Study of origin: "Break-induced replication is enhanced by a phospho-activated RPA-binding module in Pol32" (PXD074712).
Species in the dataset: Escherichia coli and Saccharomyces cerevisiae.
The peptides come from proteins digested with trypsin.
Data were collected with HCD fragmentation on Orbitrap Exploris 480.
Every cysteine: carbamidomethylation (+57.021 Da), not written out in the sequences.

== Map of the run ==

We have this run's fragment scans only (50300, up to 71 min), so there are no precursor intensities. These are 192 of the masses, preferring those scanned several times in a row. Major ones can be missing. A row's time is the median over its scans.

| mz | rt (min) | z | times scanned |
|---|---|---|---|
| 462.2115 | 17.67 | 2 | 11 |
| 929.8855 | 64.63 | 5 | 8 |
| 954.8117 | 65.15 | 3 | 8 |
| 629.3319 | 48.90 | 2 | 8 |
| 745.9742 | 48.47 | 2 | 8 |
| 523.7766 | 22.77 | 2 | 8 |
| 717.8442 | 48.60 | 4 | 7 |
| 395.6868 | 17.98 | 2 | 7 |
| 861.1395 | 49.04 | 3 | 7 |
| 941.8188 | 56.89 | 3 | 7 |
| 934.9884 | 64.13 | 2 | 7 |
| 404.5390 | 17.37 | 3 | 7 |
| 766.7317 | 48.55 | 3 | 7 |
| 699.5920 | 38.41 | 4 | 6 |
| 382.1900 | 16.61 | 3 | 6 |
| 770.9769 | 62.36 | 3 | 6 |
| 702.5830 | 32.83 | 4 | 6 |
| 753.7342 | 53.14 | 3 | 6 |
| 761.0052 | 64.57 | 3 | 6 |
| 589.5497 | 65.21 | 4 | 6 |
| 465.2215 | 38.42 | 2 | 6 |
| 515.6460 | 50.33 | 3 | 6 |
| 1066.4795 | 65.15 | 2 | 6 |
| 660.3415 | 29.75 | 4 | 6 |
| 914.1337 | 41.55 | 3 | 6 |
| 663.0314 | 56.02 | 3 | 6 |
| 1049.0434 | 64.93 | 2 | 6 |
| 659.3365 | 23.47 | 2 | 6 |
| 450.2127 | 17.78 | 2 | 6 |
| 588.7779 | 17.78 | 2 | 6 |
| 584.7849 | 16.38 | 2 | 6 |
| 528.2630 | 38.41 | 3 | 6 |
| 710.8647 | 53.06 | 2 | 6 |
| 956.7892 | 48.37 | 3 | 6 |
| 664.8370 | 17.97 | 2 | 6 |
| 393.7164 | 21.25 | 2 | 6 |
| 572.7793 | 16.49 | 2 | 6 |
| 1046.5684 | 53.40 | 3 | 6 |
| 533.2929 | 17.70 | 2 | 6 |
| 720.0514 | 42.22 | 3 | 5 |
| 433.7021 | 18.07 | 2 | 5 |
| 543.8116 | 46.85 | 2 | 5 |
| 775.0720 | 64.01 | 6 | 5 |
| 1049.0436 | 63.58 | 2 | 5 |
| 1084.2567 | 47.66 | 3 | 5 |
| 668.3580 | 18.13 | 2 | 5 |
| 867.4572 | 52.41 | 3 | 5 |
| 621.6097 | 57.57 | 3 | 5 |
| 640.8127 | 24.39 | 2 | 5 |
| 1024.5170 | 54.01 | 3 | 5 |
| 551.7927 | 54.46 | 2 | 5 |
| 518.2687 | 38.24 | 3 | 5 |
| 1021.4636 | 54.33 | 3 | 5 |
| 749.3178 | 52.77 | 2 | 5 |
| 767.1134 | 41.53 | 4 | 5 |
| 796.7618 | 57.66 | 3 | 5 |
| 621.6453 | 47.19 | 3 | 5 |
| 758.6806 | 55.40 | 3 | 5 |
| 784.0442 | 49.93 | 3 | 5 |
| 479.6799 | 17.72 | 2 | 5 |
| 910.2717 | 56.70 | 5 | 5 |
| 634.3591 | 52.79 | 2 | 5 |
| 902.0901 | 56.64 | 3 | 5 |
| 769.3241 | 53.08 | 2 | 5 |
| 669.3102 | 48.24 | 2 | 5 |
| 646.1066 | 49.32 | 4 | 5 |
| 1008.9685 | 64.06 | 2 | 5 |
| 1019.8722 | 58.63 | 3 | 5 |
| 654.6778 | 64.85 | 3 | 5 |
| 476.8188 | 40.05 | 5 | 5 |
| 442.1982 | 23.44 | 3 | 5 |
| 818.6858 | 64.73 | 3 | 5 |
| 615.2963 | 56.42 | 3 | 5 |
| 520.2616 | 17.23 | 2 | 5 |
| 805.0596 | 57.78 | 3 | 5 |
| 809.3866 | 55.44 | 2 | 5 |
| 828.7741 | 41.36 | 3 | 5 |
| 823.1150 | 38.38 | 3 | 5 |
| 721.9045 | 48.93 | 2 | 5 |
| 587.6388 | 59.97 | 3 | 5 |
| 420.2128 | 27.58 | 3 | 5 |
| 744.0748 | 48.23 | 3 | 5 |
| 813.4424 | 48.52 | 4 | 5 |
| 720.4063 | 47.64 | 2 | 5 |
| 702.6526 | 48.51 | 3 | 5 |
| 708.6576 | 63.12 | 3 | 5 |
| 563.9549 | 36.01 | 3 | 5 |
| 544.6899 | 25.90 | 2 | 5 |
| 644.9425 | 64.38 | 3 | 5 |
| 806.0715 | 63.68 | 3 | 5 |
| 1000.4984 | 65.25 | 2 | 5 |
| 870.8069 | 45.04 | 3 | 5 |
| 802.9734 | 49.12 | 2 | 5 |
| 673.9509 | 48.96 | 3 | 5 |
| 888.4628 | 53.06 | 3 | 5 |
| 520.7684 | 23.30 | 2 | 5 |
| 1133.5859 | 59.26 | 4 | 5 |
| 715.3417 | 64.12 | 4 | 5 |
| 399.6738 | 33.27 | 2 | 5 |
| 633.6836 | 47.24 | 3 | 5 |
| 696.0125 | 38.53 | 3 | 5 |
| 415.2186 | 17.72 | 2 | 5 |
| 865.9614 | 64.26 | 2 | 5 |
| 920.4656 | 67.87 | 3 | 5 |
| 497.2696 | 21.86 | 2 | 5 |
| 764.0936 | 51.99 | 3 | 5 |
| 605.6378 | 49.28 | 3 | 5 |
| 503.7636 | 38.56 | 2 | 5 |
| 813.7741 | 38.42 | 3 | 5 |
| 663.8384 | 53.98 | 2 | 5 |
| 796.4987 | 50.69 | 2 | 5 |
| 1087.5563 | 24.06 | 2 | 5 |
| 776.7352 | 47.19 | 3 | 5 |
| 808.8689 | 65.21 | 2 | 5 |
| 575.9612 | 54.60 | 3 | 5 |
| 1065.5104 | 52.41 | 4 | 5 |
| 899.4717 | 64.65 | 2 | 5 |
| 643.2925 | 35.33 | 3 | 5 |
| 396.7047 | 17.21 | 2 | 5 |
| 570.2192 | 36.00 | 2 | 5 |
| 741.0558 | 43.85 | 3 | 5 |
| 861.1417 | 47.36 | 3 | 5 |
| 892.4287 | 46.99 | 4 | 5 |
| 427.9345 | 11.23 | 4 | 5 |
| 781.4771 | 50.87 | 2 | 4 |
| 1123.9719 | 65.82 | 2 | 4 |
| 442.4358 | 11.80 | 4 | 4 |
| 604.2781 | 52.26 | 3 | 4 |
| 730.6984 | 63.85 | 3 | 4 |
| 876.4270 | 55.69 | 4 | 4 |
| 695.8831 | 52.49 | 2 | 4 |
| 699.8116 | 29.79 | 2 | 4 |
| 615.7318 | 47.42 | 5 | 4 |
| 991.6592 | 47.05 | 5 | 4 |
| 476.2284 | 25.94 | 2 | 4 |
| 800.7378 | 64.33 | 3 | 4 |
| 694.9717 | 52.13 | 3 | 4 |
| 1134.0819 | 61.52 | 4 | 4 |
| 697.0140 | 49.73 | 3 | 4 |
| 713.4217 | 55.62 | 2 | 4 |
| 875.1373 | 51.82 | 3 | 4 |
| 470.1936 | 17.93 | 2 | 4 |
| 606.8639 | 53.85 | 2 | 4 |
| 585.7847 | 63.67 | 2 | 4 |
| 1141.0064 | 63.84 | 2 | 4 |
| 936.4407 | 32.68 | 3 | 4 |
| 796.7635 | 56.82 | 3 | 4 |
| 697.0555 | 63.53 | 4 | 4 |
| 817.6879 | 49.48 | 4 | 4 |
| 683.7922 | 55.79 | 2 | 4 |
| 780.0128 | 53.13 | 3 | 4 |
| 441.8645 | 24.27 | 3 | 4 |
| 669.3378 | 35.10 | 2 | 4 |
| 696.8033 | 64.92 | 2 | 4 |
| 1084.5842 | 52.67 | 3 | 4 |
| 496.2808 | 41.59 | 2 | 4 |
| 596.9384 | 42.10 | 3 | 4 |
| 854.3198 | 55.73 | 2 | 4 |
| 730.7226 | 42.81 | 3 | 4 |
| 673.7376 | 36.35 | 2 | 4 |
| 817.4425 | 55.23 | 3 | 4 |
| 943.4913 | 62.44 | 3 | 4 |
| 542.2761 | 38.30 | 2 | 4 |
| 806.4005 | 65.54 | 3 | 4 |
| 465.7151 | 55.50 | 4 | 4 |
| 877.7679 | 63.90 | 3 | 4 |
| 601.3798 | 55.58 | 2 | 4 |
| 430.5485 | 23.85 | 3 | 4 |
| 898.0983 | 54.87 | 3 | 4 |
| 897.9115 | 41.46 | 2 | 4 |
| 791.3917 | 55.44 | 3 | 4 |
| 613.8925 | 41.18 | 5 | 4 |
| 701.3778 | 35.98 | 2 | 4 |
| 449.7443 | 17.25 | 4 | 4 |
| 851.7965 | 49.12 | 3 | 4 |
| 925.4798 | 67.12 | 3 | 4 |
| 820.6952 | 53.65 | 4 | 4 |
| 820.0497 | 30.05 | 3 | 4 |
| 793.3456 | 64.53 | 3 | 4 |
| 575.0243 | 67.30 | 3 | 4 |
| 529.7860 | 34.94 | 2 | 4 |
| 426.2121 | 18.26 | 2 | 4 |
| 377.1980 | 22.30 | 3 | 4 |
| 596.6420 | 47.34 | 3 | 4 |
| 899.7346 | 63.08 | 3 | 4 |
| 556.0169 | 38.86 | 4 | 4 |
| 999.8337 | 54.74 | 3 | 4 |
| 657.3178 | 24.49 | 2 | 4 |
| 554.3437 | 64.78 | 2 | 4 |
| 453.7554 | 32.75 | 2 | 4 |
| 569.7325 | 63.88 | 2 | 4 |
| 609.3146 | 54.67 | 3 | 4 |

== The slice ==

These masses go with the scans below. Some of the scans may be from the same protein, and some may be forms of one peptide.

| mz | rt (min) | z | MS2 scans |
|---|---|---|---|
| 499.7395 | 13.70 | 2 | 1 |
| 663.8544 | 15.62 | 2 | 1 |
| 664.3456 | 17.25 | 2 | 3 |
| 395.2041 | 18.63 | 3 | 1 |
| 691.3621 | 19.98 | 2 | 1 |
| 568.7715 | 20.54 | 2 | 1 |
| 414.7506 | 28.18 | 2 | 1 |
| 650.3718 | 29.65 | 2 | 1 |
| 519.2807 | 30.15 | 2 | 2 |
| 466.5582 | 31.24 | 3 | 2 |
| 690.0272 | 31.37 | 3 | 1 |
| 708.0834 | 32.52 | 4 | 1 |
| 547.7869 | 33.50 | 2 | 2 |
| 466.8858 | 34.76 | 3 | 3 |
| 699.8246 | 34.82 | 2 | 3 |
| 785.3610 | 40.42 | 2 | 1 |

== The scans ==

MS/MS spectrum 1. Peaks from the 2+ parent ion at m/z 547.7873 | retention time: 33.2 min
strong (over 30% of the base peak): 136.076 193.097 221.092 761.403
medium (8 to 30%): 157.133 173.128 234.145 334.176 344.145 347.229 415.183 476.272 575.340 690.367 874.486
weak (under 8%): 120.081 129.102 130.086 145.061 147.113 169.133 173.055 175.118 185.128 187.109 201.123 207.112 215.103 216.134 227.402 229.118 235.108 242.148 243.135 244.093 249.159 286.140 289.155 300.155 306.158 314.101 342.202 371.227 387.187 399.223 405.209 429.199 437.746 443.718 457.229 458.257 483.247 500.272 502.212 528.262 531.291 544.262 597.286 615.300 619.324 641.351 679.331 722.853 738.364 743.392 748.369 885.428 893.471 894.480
Suggested sequence: GYLADVELSK [99%]
Protein: ATP synthase subunit alpha (atpA, P0ABB2)
Explained peaks: 147.113 = y1, 234.145 = y2, 347.229 = y3, 476.272 = y4, 575.340 = y5, 690.367 = y6, 761.403 = y7, 874.486 = y8, 437.746 = y8++, 221.092 = b2, 334.176 = b3, 405.209 = b4, 129.102 = y1-H2O, 130.086 = y1-NH3, 216.134 = y2-H2O, 458.257 = y4-H2O, 743.392 = y7-H2O, 193.097 = a2, 157.133 = int(LA-CO), 173.128 = int(LS-CO), 185.128 = int(LA), 187.109 = int(DV-CO), 201.123 = int(LS), 215.103 = int(DV), 229.118 = int(VE), 243.135 = int(EL), 286.140 = int(ADV), 300.155 = int(LAD), 342.202 = int(VEL), 344.145 = int(DVE), 399.223 = int(LADV), 415.183 = int(ADVE), 457.229 = int(DVEL), 136.076 = Imm-Y

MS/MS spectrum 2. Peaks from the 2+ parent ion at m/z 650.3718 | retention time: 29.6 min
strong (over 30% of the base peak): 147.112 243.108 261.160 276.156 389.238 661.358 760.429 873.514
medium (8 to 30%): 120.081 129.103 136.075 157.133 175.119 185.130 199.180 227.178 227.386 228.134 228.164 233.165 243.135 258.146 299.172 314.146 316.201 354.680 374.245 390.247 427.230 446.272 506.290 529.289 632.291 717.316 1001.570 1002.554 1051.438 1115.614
Suggested sequence: LANQLVSQTGLR [99%]
Protein: Inorganic triphosphatase (ygiF, P30871)
Explained peaks: 175.119 = y1, 446.272 = y4, 661.358 = y6, 760.429 = y7, 873.514 = y8, 1001.570 = y9, 1115.614 = y10, 185.130 = b2, 299.172 = b3, 427.230 = b4, 157.133 = a2, 243.108 = int(NQ), 314.146 = int(ANQ)

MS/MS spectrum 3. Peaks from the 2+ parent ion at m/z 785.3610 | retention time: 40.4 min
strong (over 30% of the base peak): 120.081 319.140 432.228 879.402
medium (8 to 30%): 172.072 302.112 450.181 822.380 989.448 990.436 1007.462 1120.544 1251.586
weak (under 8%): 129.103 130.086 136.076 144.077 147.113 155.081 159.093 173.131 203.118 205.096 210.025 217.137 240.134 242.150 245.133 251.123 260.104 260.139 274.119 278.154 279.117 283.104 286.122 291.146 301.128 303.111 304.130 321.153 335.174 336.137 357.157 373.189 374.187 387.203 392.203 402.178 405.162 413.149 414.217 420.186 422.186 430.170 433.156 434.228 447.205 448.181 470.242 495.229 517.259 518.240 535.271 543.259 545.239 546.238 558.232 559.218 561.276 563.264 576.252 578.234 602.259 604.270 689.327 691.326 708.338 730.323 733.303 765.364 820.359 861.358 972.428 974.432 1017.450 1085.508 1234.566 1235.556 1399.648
Suggested sequence: NGFMIQGGGFEPGMK [99%]
Protein: Peptidyl-prolyl cis-trans isomerase B (ppiB, P23869)
Explained peaks: 147.113 = y1, 278.154 = y2, 335.174 = y3, 432.228 = y4, 561.276 = y5, 708.338 = y6, 765.364 = y7, 822.380 = y8, 879.402 = y9, 1007.462 = y10, 1120.544 = y11, 1251.586 = y12, 172.072 = b2, 319.140 = b3, 450.181 = b4, 563.264 = b5, 691.326 = b6, 1235.556 = b12, 129.103 = y1-H2O, 130.086 = y1-NH3, 414.217 = y4-H2O, 543.259 = y5-H2O, 989.448 = y10-H2O, 990.436 = y10-NH3, 495.229 = y10-H2O++, 1234.566 = y12-NH3, 301.128 = b3-H2O, 302.112 = b3-NH3, 433.156 = b4-NH3, 546.238 = b5-NH3, 144.077 = a2, 291.146 = a3, 422.186 = a4, 535.271 = a5, 155.081 = int(PG), 205.096 = int(GF), 217.137 = int(MI-CO), 242.150 = int(IQ), 245.133 = int(MI), 251.123 = int(FM-CO), 279.117 = int(FM), 286.122 = int(PGM), 336.137 = int(GFM), 373.189 = int(MIQ), 392.203 = int(FMI), 120.081 = Imm-F

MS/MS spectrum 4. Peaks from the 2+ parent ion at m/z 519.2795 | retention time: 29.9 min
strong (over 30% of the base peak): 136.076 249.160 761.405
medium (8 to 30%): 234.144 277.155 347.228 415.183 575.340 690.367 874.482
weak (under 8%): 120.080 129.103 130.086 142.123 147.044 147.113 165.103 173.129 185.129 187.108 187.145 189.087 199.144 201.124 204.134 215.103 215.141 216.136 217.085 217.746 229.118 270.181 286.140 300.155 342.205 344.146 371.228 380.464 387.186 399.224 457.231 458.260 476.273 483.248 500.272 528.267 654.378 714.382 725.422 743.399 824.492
Relative to scan 1, this peptide measures about 57.02 Da lighter. Recurring here: scan 1's y1, y2, y3, y4, y5, y6, y7 and y8. Shifted by that mass: scan 1's b3 to 277.155 (b2 here).
Suggested sequence: YLADVELSK [99%]
Protein: ATP synthase subunit alpha (atpA, P0ABB2)
Explained peaks: 147.113 = y1, 234.144 = y2, 347.228 = y3, 476.273 = y4, 575.340 = y5, 690.367 = y6, 761.405 = y7, 874.482 = y8, 277.155 = b2, 129.103 = y1-H2O, 130.086 = y1-NH3, 216.136 = y2-H2O, 458.260 = y4-H2O, 743.399 = y7-H2O, 249.160 = a2, 173.129 = int(LS-CO), 185.129 = int(LA), 187.108 = int(DV-CO), 201.124 = int(LS), 215.103 = int(DV), 229.118 = int(VE), 286.140 = int(ADV), 300.155 = int(LAD), 344.146 = int(DVE), 399.224 = int(LADV), 415.183 = int(ADVE), 457.231 = int(DVEL), 136.076 = Imm-Y

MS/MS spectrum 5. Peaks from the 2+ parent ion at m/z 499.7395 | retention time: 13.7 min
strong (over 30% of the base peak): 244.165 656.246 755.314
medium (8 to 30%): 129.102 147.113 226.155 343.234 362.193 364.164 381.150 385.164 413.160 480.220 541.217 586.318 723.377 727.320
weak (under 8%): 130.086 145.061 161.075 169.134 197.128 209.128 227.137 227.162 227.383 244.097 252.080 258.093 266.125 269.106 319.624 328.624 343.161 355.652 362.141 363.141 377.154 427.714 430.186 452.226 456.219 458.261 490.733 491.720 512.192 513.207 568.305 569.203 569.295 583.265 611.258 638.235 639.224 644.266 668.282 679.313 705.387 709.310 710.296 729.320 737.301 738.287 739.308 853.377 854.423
Suggested sequence: SGMHQDVPK [99%]
Protein: Peptidyl-prolyl cis-trans isomerase B (ppiB, P23869)
Explained peaks: 147.113 = y1, 244.165 = y2, 343.234 = y3, 458.261 = y4, 586.318 = y5, 723.377 = y6, 362.193 = y6++, 854.423 = y7, 427.714 = y7++, 456.219 = y8++, 145.061 = b2, 413.160 = b4, 541.217 = b5, 656.246 = b6, 328.624 = b6++, 755.314 = b7, 129.102 = y1-H2O, 130.086 = y1-NH3, 226.155 = y2-H2O, 227.137 = y2-NH3, 568.305 = y5-H2O, 569.295 = y5-NH3, 258.093 = b3-H2O, 638.235 = b6-H2O, 639.224 = b6-NH3, 319.624 = b6-H2O++, 737.301 = b7-H2O, 738.287 = b7-NH3, 385.164 = a4, 727.320 = a7, 490.733 = p-H2O++, 169.134 = int(VP-CO), 197.128 = int(VP), 266.125 = int(HQ), 269.106 = int(MH), 343.161 = int(QDV), 381.150 = int(HQD), 480.220 = int(HQDV), 512.192 = int(MHQD)

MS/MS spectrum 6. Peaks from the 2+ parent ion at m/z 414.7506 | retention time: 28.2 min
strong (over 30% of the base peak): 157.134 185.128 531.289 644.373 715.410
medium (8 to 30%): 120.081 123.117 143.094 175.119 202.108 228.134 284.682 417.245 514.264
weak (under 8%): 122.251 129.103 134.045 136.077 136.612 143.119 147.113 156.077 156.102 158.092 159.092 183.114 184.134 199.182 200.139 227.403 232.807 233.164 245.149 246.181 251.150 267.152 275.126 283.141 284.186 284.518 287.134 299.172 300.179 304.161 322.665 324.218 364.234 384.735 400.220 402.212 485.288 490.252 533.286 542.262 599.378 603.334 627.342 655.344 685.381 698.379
Suggested sequence: IALNLER [99%]
Protein: ATP synthase subunit alpha (atpA, P0ABB2) (or a close relative)
Explained peaks: 175.119 = y1, 304.161 = y2, 417.245 = y3, 531.289 = y4, 644.373 = y5, 715.410 = y6, 185.128 = b2, 158.092 = y1-NH3, 287.134 = y2-NH3, 400.220 = y3-NH3, 514.264 = y4-NH3, 627.342 = y5-NH3, 698.379 = y6-NH3, 157.134 = a2, 200.139 = int(LN-CO), 228.134 = int(LN), 299.172 = int(ALN)

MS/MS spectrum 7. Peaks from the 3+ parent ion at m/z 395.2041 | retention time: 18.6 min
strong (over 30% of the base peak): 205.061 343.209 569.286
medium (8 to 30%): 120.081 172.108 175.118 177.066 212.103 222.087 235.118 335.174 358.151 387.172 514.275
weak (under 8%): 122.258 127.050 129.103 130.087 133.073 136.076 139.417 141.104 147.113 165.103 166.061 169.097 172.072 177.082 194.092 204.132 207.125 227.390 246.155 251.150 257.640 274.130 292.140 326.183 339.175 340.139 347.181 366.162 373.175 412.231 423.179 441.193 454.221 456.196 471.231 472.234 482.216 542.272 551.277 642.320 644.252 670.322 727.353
Suggested sequence: GYHLAQGNPAR [99%]
Protein: Inorganic triphosphatase (ygiF, P30871)
Explained peaks: 175.118 = y1, 246.155 = y2, 343.209 = y3, 172.108 = y3++, 514.275 = y5, 257.640 = y5++, 358.151 = b3, 471.231 = b4, 542.272 = b5, 727.353 = b7, 326.183 = y3-NH3, 340.139 = b3-H2O, 136.076 = Imm-Y

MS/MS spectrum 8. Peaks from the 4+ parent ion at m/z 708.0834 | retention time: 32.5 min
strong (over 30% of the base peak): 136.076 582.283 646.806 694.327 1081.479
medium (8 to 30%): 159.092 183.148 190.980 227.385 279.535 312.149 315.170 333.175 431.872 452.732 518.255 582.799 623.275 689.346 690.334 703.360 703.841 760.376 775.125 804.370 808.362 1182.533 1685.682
Suggested sequence: VDRDHAPLMQEINQTGGYNDEIEGK [99%]
Protein: ATP synthase subunit alpha (atpA, P0ABB2)
Explained peaks: 333.175 = y3, 690.334 = y6, 804.370 = y7, 1081.479 = y10, 1182.533 = y11, 312.149 = b5++, 694.327 = b6, 452.732 = b8++, 518.255 = b9++, 582.283 = b10++, 646.806 = b11++, 703.360 = b12++, 760.376 = b13++, 315.170 = y3-H2O, 136.076 = Imm-Y

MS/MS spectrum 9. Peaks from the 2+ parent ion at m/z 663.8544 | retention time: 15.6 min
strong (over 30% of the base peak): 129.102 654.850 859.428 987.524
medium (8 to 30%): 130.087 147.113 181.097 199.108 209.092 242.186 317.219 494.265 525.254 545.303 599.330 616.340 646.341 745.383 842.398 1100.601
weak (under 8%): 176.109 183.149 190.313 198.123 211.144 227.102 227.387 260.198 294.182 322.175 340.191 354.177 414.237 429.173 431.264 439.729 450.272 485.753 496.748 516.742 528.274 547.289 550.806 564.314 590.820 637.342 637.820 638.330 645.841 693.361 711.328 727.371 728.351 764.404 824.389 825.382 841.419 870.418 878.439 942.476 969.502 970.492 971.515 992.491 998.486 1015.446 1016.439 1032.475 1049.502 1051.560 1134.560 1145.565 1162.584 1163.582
Suggested sequence: EPIKNEANNGLK [99%]
Protein: Peptidyl-prolyl cis-trans isomerase B (ppiB, P23869)
Explained peaks: 147.113 = y1, 260.198 = y2, 317.219 = y3, 431.264 = y4, 545.303 = y5, 616.340 = y6, 745.383 = y7, 859.428 = y8, 987.524 = y9, 494.265 = y9++, 1100.601 = y10, 550.806 = y10++, 599.330 = y11++, 227.102 = b2, 340.191 = b3, 129.102 = y1-H2O, 130.087 = y1-NH3, 242.186 = y2-H2O, 414.237 = y4-NH3, 528.274 = y5-NH3, 727.371 = y7-H2O, 728.351 = y7-NH3, 841.419 = y8-H2O, 842.398 = y8-NH3, 969.502 = y9-H2O, 970.492 = y9-NH3, 485.753 = y9-NH3++, 590.820 = y11-NH3++, 209.092 = b2-H2O, 322.175 = b3-H2O, 450.272 = b4-H2O, 564.314 = b5-H2O, 693.361 = b6-H2O, 764.404 = b7-H2O, 878.439 = b8-H2O, 439.729 = b8-H2O++, 992.491 = b9-H2O, 496.748 = b9-H2O++, 1049.502 = b10-H2O, 525.254 = b10-H2O++, 1162.584 = b11-H2O, 1163.582 = b11-NH3, 199.108 = a2, 654.850 = p-H2O++, 183.149 = int(PI-CO), 211.144 = int(PI), 429.173 = int(NEAN)

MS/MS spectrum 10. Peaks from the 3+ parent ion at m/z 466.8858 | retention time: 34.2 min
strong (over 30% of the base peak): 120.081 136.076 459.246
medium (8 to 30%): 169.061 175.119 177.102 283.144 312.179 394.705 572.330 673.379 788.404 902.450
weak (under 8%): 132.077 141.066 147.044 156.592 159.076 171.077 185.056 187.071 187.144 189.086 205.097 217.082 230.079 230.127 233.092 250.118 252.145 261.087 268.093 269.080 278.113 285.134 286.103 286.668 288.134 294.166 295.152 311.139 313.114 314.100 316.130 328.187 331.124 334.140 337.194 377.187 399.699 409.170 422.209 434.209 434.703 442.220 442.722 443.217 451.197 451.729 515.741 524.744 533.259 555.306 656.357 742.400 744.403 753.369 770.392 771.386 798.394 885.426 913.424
Suggested sequence: EGFYNN(+0.98)TIFHR [99%]
Protein: Peptidyl-prolyl cis-trans isomerase B (ppiB, P23869)
Explained peaks: 175.119 = y1, 312.179 = y2, 156.592 = y2++, 459.246 = y3, 230.127 = y3++, 572.330 = y4, 286.668 = y4++, 673.379 = y5, 337.194 = y5++, 788.404 = y6, 394.705 = y6++, 902.450 = y7, 451.729 = y7++, 533.259 = y8++, 187.071 = b2, 334.140 = b3, 294.166 = y2-H2O, 295.152 = y2-NH3, 442.220 = y3-NH3, 555.306 = y4-NH3, 656.357 = y5-NH3, 328.187 = y5-H2O++, 770.392 = y6-H2O, 771.386 = y6-NH3, 885.426 = y7-NH3, 442.722 = y7-H2O++, 443.217 = y7-NH3++, 524.744 = y8-NH3++, 169.061 = b2-H2O, 316.130 = b3-H2O, 159.076 = a2, 177.102 = int(GF-CO), 189.086 = int(N(+0.98)T-CO), 205.097 = int(GF), 217.082 = int(N(+0.98)T), 230.079 = int(NN(+0.98)), 250.118 = int(YN-CO), 278.113 = int(YN), 283.144 = int(FY-CO), 285.134 = int(FH), 311.139 = int(FY), 313.114 = int(NN(+0.98)T-H2O), 331.124 = int(NN(+0.98)T), 120.081 = Imm-F, 136.076 = Imm-Y

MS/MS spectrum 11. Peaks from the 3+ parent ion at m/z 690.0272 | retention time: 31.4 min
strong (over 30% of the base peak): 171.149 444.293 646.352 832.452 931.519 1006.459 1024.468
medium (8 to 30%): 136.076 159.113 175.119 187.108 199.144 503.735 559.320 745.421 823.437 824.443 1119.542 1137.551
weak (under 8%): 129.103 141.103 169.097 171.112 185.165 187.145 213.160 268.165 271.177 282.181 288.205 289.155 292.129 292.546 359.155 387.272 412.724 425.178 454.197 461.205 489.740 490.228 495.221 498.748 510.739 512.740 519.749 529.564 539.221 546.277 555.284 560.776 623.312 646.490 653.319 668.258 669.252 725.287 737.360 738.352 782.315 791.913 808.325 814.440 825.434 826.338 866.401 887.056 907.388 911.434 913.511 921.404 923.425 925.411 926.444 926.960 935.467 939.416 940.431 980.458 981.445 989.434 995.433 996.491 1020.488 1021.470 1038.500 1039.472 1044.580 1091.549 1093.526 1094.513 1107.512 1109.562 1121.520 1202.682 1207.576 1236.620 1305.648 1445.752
Suggested sequence: VVSEAHNEGTIVSVSDGVIR [99%]
Protein: ATP synthase subunit alpha (atpA, P0ABB2)
Explained peaks: 175.119 = y1, 288.205 = y2, 387.272 = y3, 444.293 = y4, 559.320 = y5, 646.352 = y6, 745.421 = y7, 832.452 = y8, 931.519 = y9, 1202.682 = y12, 1445.752 = y14, 791.913 = y15++, 935.467 = y18++, 199.144 = b2, 623.312 = b6, 737.360 = b7, 866.401 = b8, 923.425 = b9, 1024.468 = b10, 512.740 = b10++, 1137.551 = b11, 1236.620 = b12, 271.177 = y2-NH3, 814.440 = y8-H2O, 913.511 = y9-H2O, 926.960 = y18-NH3++, 268.165 = b3-H2O, 1006.459 = b10-H2O, 503.735 = b10-H2O++, 1119.542 = b11-H2O, 1305.648 = b13-H2O, 653.319 = b13-H2O++, 171.149 = a2, 1109.562 = a11, 159.113 = int(VS-CO), 169.097 = int(VS-H2O), 185.165 = int(IV-CO), 187.108 = int(VS), 213.160 = int(IV), 359.155 = int(VSDG), 425.178 = int(SEAH)

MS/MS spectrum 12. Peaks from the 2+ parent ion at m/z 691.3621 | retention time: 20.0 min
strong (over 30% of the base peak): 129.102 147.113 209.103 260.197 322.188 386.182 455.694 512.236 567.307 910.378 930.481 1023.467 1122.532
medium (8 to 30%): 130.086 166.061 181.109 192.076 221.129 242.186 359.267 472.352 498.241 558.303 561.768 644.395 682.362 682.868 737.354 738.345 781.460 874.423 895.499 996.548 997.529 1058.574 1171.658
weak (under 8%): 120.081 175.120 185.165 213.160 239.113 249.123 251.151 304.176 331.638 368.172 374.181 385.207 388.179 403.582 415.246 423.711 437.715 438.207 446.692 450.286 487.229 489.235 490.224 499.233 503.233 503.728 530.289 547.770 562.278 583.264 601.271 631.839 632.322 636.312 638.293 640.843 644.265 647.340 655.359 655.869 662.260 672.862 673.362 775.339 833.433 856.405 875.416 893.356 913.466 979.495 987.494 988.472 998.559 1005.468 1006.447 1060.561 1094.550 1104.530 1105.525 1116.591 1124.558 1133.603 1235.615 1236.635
Suggested sequence: TFHTNHGDIVIK [99%]
Protein: Peptidyl-prolyl cis-trans isomerase B (ppiB, P23869)
Explained peaks: 147.113 = y1, 260.197 = y2, 359.267 = y3, 472.352 = y4, 644.395 = y6, 781.460 = y7, 895.499 = y8, 996.548 = y9, 1133.603 = y10, 567.307 = y10++, 640.843 = y11++, 249.123 = b2, 386.182 = b3, 487.229 = b4, 601.271 = b5, 910.378 = b8, 455.694 = b8++, 1023.467 = b9, 512.236 = b9++, 1122.532 = b10, 561.768 = b10++, 1235.615 = b11, 129.102 = y1-H2O, 130.086 = y1-NH3, 242.186 = y2-H2O, 1116.591 = y10-NH3, 558.303 = y10-H2O++, 631.839 = y11-H2O++, 632.322 = y11-NH3++, 368.172 = b3-H2O, 583.264 = b5-H2O, 893.356 = b8-NH3, 446.692 = b8-H2O++, 1006.447 = b9-NH3, 503.233 = b9-H2O++, 503.728 = b9-NH3++, 1104.530 = b10-H2O, 221.129 = a2, 682.362 = p-H2O++, 185.165 = int(IV-CO), 213.160 = int(IV), 239.113 = int(HT), 385.207 = int(GDIV), 120.081 = Imm-F, 682.868 = p-H2O++ iso1

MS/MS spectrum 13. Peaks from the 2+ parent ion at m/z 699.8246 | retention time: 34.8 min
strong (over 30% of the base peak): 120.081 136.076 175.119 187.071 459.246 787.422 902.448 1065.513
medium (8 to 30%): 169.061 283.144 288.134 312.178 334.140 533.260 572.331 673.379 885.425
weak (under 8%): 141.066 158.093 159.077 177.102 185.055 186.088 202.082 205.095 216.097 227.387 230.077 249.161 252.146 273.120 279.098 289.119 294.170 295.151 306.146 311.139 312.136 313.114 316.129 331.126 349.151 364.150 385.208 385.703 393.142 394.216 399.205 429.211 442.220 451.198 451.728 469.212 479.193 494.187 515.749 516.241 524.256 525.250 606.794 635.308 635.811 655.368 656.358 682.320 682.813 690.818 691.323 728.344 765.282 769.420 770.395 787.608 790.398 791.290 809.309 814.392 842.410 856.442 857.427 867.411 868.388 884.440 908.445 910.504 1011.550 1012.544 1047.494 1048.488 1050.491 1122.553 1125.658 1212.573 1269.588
The same neutral mass as scan 10, in a different charge state. A modification may sit on another residue here, which would move the fragments between the two sites. Shared peaks include that scan's y1, y2, y3, y4, y5, y7, y7++ and y8++.
Suggested sequence: EGFYN(+0.98)NTIFHR [99%]
Protein: Peptidyl-prolyl cis-trans isomerase B (ppiB, P23869)
Explained peaks: 175.119 = y1, 312.178 = y2, 459.246 = y3, 572.331 = y4, 673.379 = y5, 787.422 = y6, 394.216 = y6++, 902.448 = y7, 451.728 = y7++, 1065.513 = y8, 533.260 = y8++, 1212.573 = y9, 606.794 = y9++, 635.308 = y10++, 187.071 = b2, 334.140 = b3, 158.093 = y1-NH3, 294.170 = y2-H2O, 295.151 = y2-NH3, 442.220 = y3-NH3, 655.368 = y5-H2O, 656.358 = y5-NH3, 770.395 = y6-NH3, 385.208 = y6-H2O++, 385.703 = y6-NH3++, 884.440 = y7-H2O, 885.425 = y7-NH3, 1047.494 = y8-H2O, 1048.488 = y8-NH3, 524.256 = y8-H2O++, 169.061 = b2-H2O, 316.129 = b3-H2O, 479.193 = b4-H2O, 809.309 = b7-H2O, 159.077 = a2, 306.146 = a3, 690.818 = p-H2O++, 177.102 = int(GF-CO), 202.082 = int(N(+0.98)N-CO), 205.095 = int(GF), 216.097 = int(NT), 230.077 = int(N(+0.98)N), 279.098 = int(YN(+0.98)), 283.144 = int(FY-CO), 311.139 = int(FY), 313.114 = int(N(+0.98)NT-H2O), 331.126 = int(N(+0.98)NT), 393.142 = int(YN(+0.98)N), 494.187 = int(YN(+0.98)NT), 120.081 = Imm-F, 136.076 = Imm-Y, 635.811 = y10++ iso1, 691.323 = p-H2O++ iso1

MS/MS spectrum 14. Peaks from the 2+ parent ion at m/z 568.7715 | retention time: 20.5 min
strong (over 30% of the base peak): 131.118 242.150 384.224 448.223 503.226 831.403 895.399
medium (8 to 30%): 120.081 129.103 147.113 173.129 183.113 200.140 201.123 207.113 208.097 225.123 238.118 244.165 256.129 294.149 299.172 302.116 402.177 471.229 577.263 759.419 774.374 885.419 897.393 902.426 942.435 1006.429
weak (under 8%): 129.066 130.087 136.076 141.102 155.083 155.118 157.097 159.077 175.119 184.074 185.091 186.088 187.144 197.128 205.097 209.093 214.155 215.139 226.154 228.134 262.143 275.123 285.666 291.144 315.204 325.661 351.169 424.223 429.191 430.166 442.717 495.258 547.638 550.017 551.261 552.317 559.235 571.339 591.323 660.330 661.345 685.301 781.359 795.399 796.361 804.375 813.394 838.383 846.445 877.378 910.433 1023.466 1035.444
Suggested sequence: IQGGGFEPGM(+15.99)K [99%]
Protein: Peptidyl-prolyl cis-trans isomerase B (ppiB, P23869)
Explained peaks: 147.113 = y1, 294.149 = y2, 351.169 = y3, 448.223 = y4, 577.263 = y5, 781.359 = y7, 838.383 = y8, 895.399 = y9, 1023.466 = y10, 242.150 = b2, 299.172 = b3, 129.103 = y1-H2O, 130.087 = y1-NH3, 384.224 = y4-CH4SO, 831.403 = y9-CH4SO, 877.378 = y9-H2O, 1006.429 = y10-NH3, 503.226 = y10-H2O++, 225.123 = b2-NH3, 214.155 = a2, 302.116 = int(PGM(+15.99)), 120.081 = Imm-F

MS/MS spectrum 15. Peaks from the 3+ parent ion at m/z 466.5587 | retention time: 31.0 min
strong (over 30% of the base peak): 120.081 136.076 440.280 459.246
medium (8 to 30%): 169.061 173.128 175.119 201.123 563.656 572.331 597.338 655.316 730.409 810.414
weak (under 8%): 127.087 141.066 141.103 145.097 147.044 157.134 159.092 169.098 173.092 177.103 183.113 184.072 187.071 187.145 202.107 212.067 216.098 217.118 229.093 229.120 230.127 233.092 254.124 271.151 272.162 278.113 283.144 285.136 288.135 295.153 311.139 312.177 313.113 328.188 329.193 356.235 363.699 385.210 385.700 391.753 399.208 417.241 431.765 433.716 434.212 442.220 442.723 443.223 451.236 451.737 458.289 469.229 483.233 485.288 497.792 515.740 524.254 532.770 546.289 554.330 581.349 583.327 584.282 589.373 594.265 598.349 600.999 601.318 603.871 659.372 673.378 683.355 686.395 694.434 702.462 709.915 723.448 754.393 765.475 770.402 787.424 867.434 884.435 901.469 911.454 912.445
Against scan 13, this peptide measures about 0.98 Da lighter. Recurring here: that scan's b2, y1, y2, y3, y4, y5 and y6. Moved by the same mass, divided by the ion's charge: that scan's y7 to 901.469, y7++ to 451.236, y8++ to 532.770.
Suggested sequence: EGFYNNTIFHR [99%]
Protein: Peptidyl-prolyl cis-trans isomerase B (ppiB, P23869)
Explained peaks: 175.119 = y1, 312.177 = y2, 459.246 = y3, 230.127 = y3++, 572.331 = y4, 673.378 = y5, 787.424 = y6, 901.469 = y7, 451.236 = y7++, 532.770 = y8++, 187.071 = b2, 295.153 = y2-NH3, 442.220 = y3-NH3, 328.188 = y5-H2O++, 385.210 = y6-H2O++, 385.700 = y6-NH3++, 884.435 = y7-NH3, 442.723 = y7-NH3++, 524.254 = y8-NH3++, 169.061 = b2-H2O, 443.223 = int(NNTI), 120.081 = Imm-F, 136.076 = Imm-Y

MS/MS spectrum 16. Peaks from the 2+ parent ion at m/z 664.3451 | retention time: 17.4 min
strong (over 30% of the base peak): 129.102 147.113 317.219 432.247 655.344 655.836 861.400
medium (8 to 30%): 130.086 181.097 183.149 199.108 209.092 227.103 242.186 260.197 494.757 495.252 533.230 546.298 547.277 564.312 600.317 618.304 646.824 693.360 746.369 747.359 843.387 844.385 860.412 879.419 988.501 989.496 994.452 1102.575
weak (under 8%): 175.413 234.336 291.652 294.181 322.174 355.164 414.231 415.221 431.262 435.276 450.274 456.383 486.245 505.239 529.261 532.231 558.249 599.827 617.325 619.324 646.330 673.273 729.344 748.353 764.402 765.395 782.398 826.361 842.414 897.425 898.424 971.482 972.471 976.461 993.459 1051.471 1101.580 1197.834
Relative to scan 9, this peptide measures about 0.98 Da heavier. Shared peaks include scan 9's b2, y1, y2, y3 and y4. Shifted by that mass, divided by the ion's charge: scan 9's y6 to 617.325, y7 to 746.369, y8 to 860.412, y9 to 988.501, y9++ to 494.757.
Suggested sequence: EPIKNEAN(+0.98)NGLK [65%]; else EPIKNEANN(+0.98)GLK [30%]
Protein: Peptidyl-prolyl cis-trans isomerase B (ppiB, P23869)
Explained peaks for the first candidate: 147.113 = y1, 260.197 = y2, 317.219 = y3, 431.262 = y4, 617.325 = y6, 746.369 = y7, 860.412 = y8, 988.501 = y9, 494.757 = y9++, 1101.580 = y10, 599.827 = y11++, 227.103 = b2, 782.398 = b7, 897.425 = b8, 129.102 = y1-H2O, 130.086 = y1-NH3, 242.186 = y2-H2O, 414.231 = y4-NH3, 529.261 = y5-NH3, 729.344 = y7-NH3, 843.387 = y8-NH3, 971.482 = y9-NH3, 486.245 = y9-NH3++, 209.092 = b2-H2O, 322.174 = b3-H2O, 450.274 = b4-H2O, 564.312 = b5-H2O, 693.360 = b6-H2O, 764.402 = b7-H2O, 879.419 = b8-H2O, 993.459 = b9-H2O, 994.452 = b9-NH3, 1051.471 = b10-NH3, 199.108 = a2, 655.344 = p-H2O++, 655.836 = p-NH3++, 844.385 = y8-NH3 iso1, 1102.575 = y10 iso1

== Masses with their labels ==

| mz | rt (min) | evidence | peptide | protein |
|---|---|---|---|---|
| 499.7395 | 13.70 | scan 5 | SGMHQDVPK | ppiB |
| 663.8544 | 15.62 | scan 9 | EPIKNEANNGLK | ppiB |
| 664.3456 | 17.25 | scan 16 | EPIKNEAN(+0.98)NGLK (site uncertain) | ppiB |
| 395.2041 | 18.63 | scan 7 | GYHLAQGNPAR | ygiF |
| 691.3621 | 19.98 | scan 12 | TFHTNHGDIVIK | ppiB |
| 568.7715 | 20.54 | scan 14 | IQGGGFEPGM(+15.99)K | ppiB |
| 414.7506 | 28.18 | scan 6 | IALNLER | atpA (or a close relative) |
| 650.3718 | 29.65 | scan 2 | LANQLVSQTGLR | ygiF |
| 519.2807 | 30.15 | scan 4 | YLADVELSK | atpA |
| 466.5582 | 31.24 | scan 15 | EGFYNNTIFHR | ppiB |
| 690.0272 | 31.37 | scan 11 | VVSEAHNEGTIVSVSDGVIR | atpA |
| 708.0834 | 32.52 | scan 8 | VDRDHAPLMQEINQTGGYNDEIEGK | atpA |
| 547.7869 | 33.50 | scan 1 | GYLADVELSK | atpA |
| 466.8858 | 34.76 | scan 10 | EGFYNN(+0.98)TIFHR | ppiB |
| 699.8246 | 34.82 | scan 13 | EGFYN(+0.98)NTIFHR | ppiB |
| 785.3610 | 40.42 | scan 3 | NGFMIQGGGFEPGMK | ppiB |

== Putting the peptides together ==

- Scans 1, 4, 6, 8 and 11: 5 peptides of ATP synthase subunit alpha (atpA, P0ABB2). These scans cover residues 21-40, 62-68, 454-463 and 475-499 of its 513 residues. 1 of the peptides could also come from a close relative.
- Scans 2 and 7: 2 peptides of Inorganic triphosphatase (ygiF, P30871). These scans cover residues 174-185 and 195-205 of its 433 residues.
- Scans 3, 5, 9, 10, 12, 13, 14, 15 and 16: 6 peptides of Peptidyl-prolyl cis-trans isomerase B (ppiB, P23869). These scans cover residues 3-14, 33-43, 46-60, 66-77 and 144-152 of its 164 residues.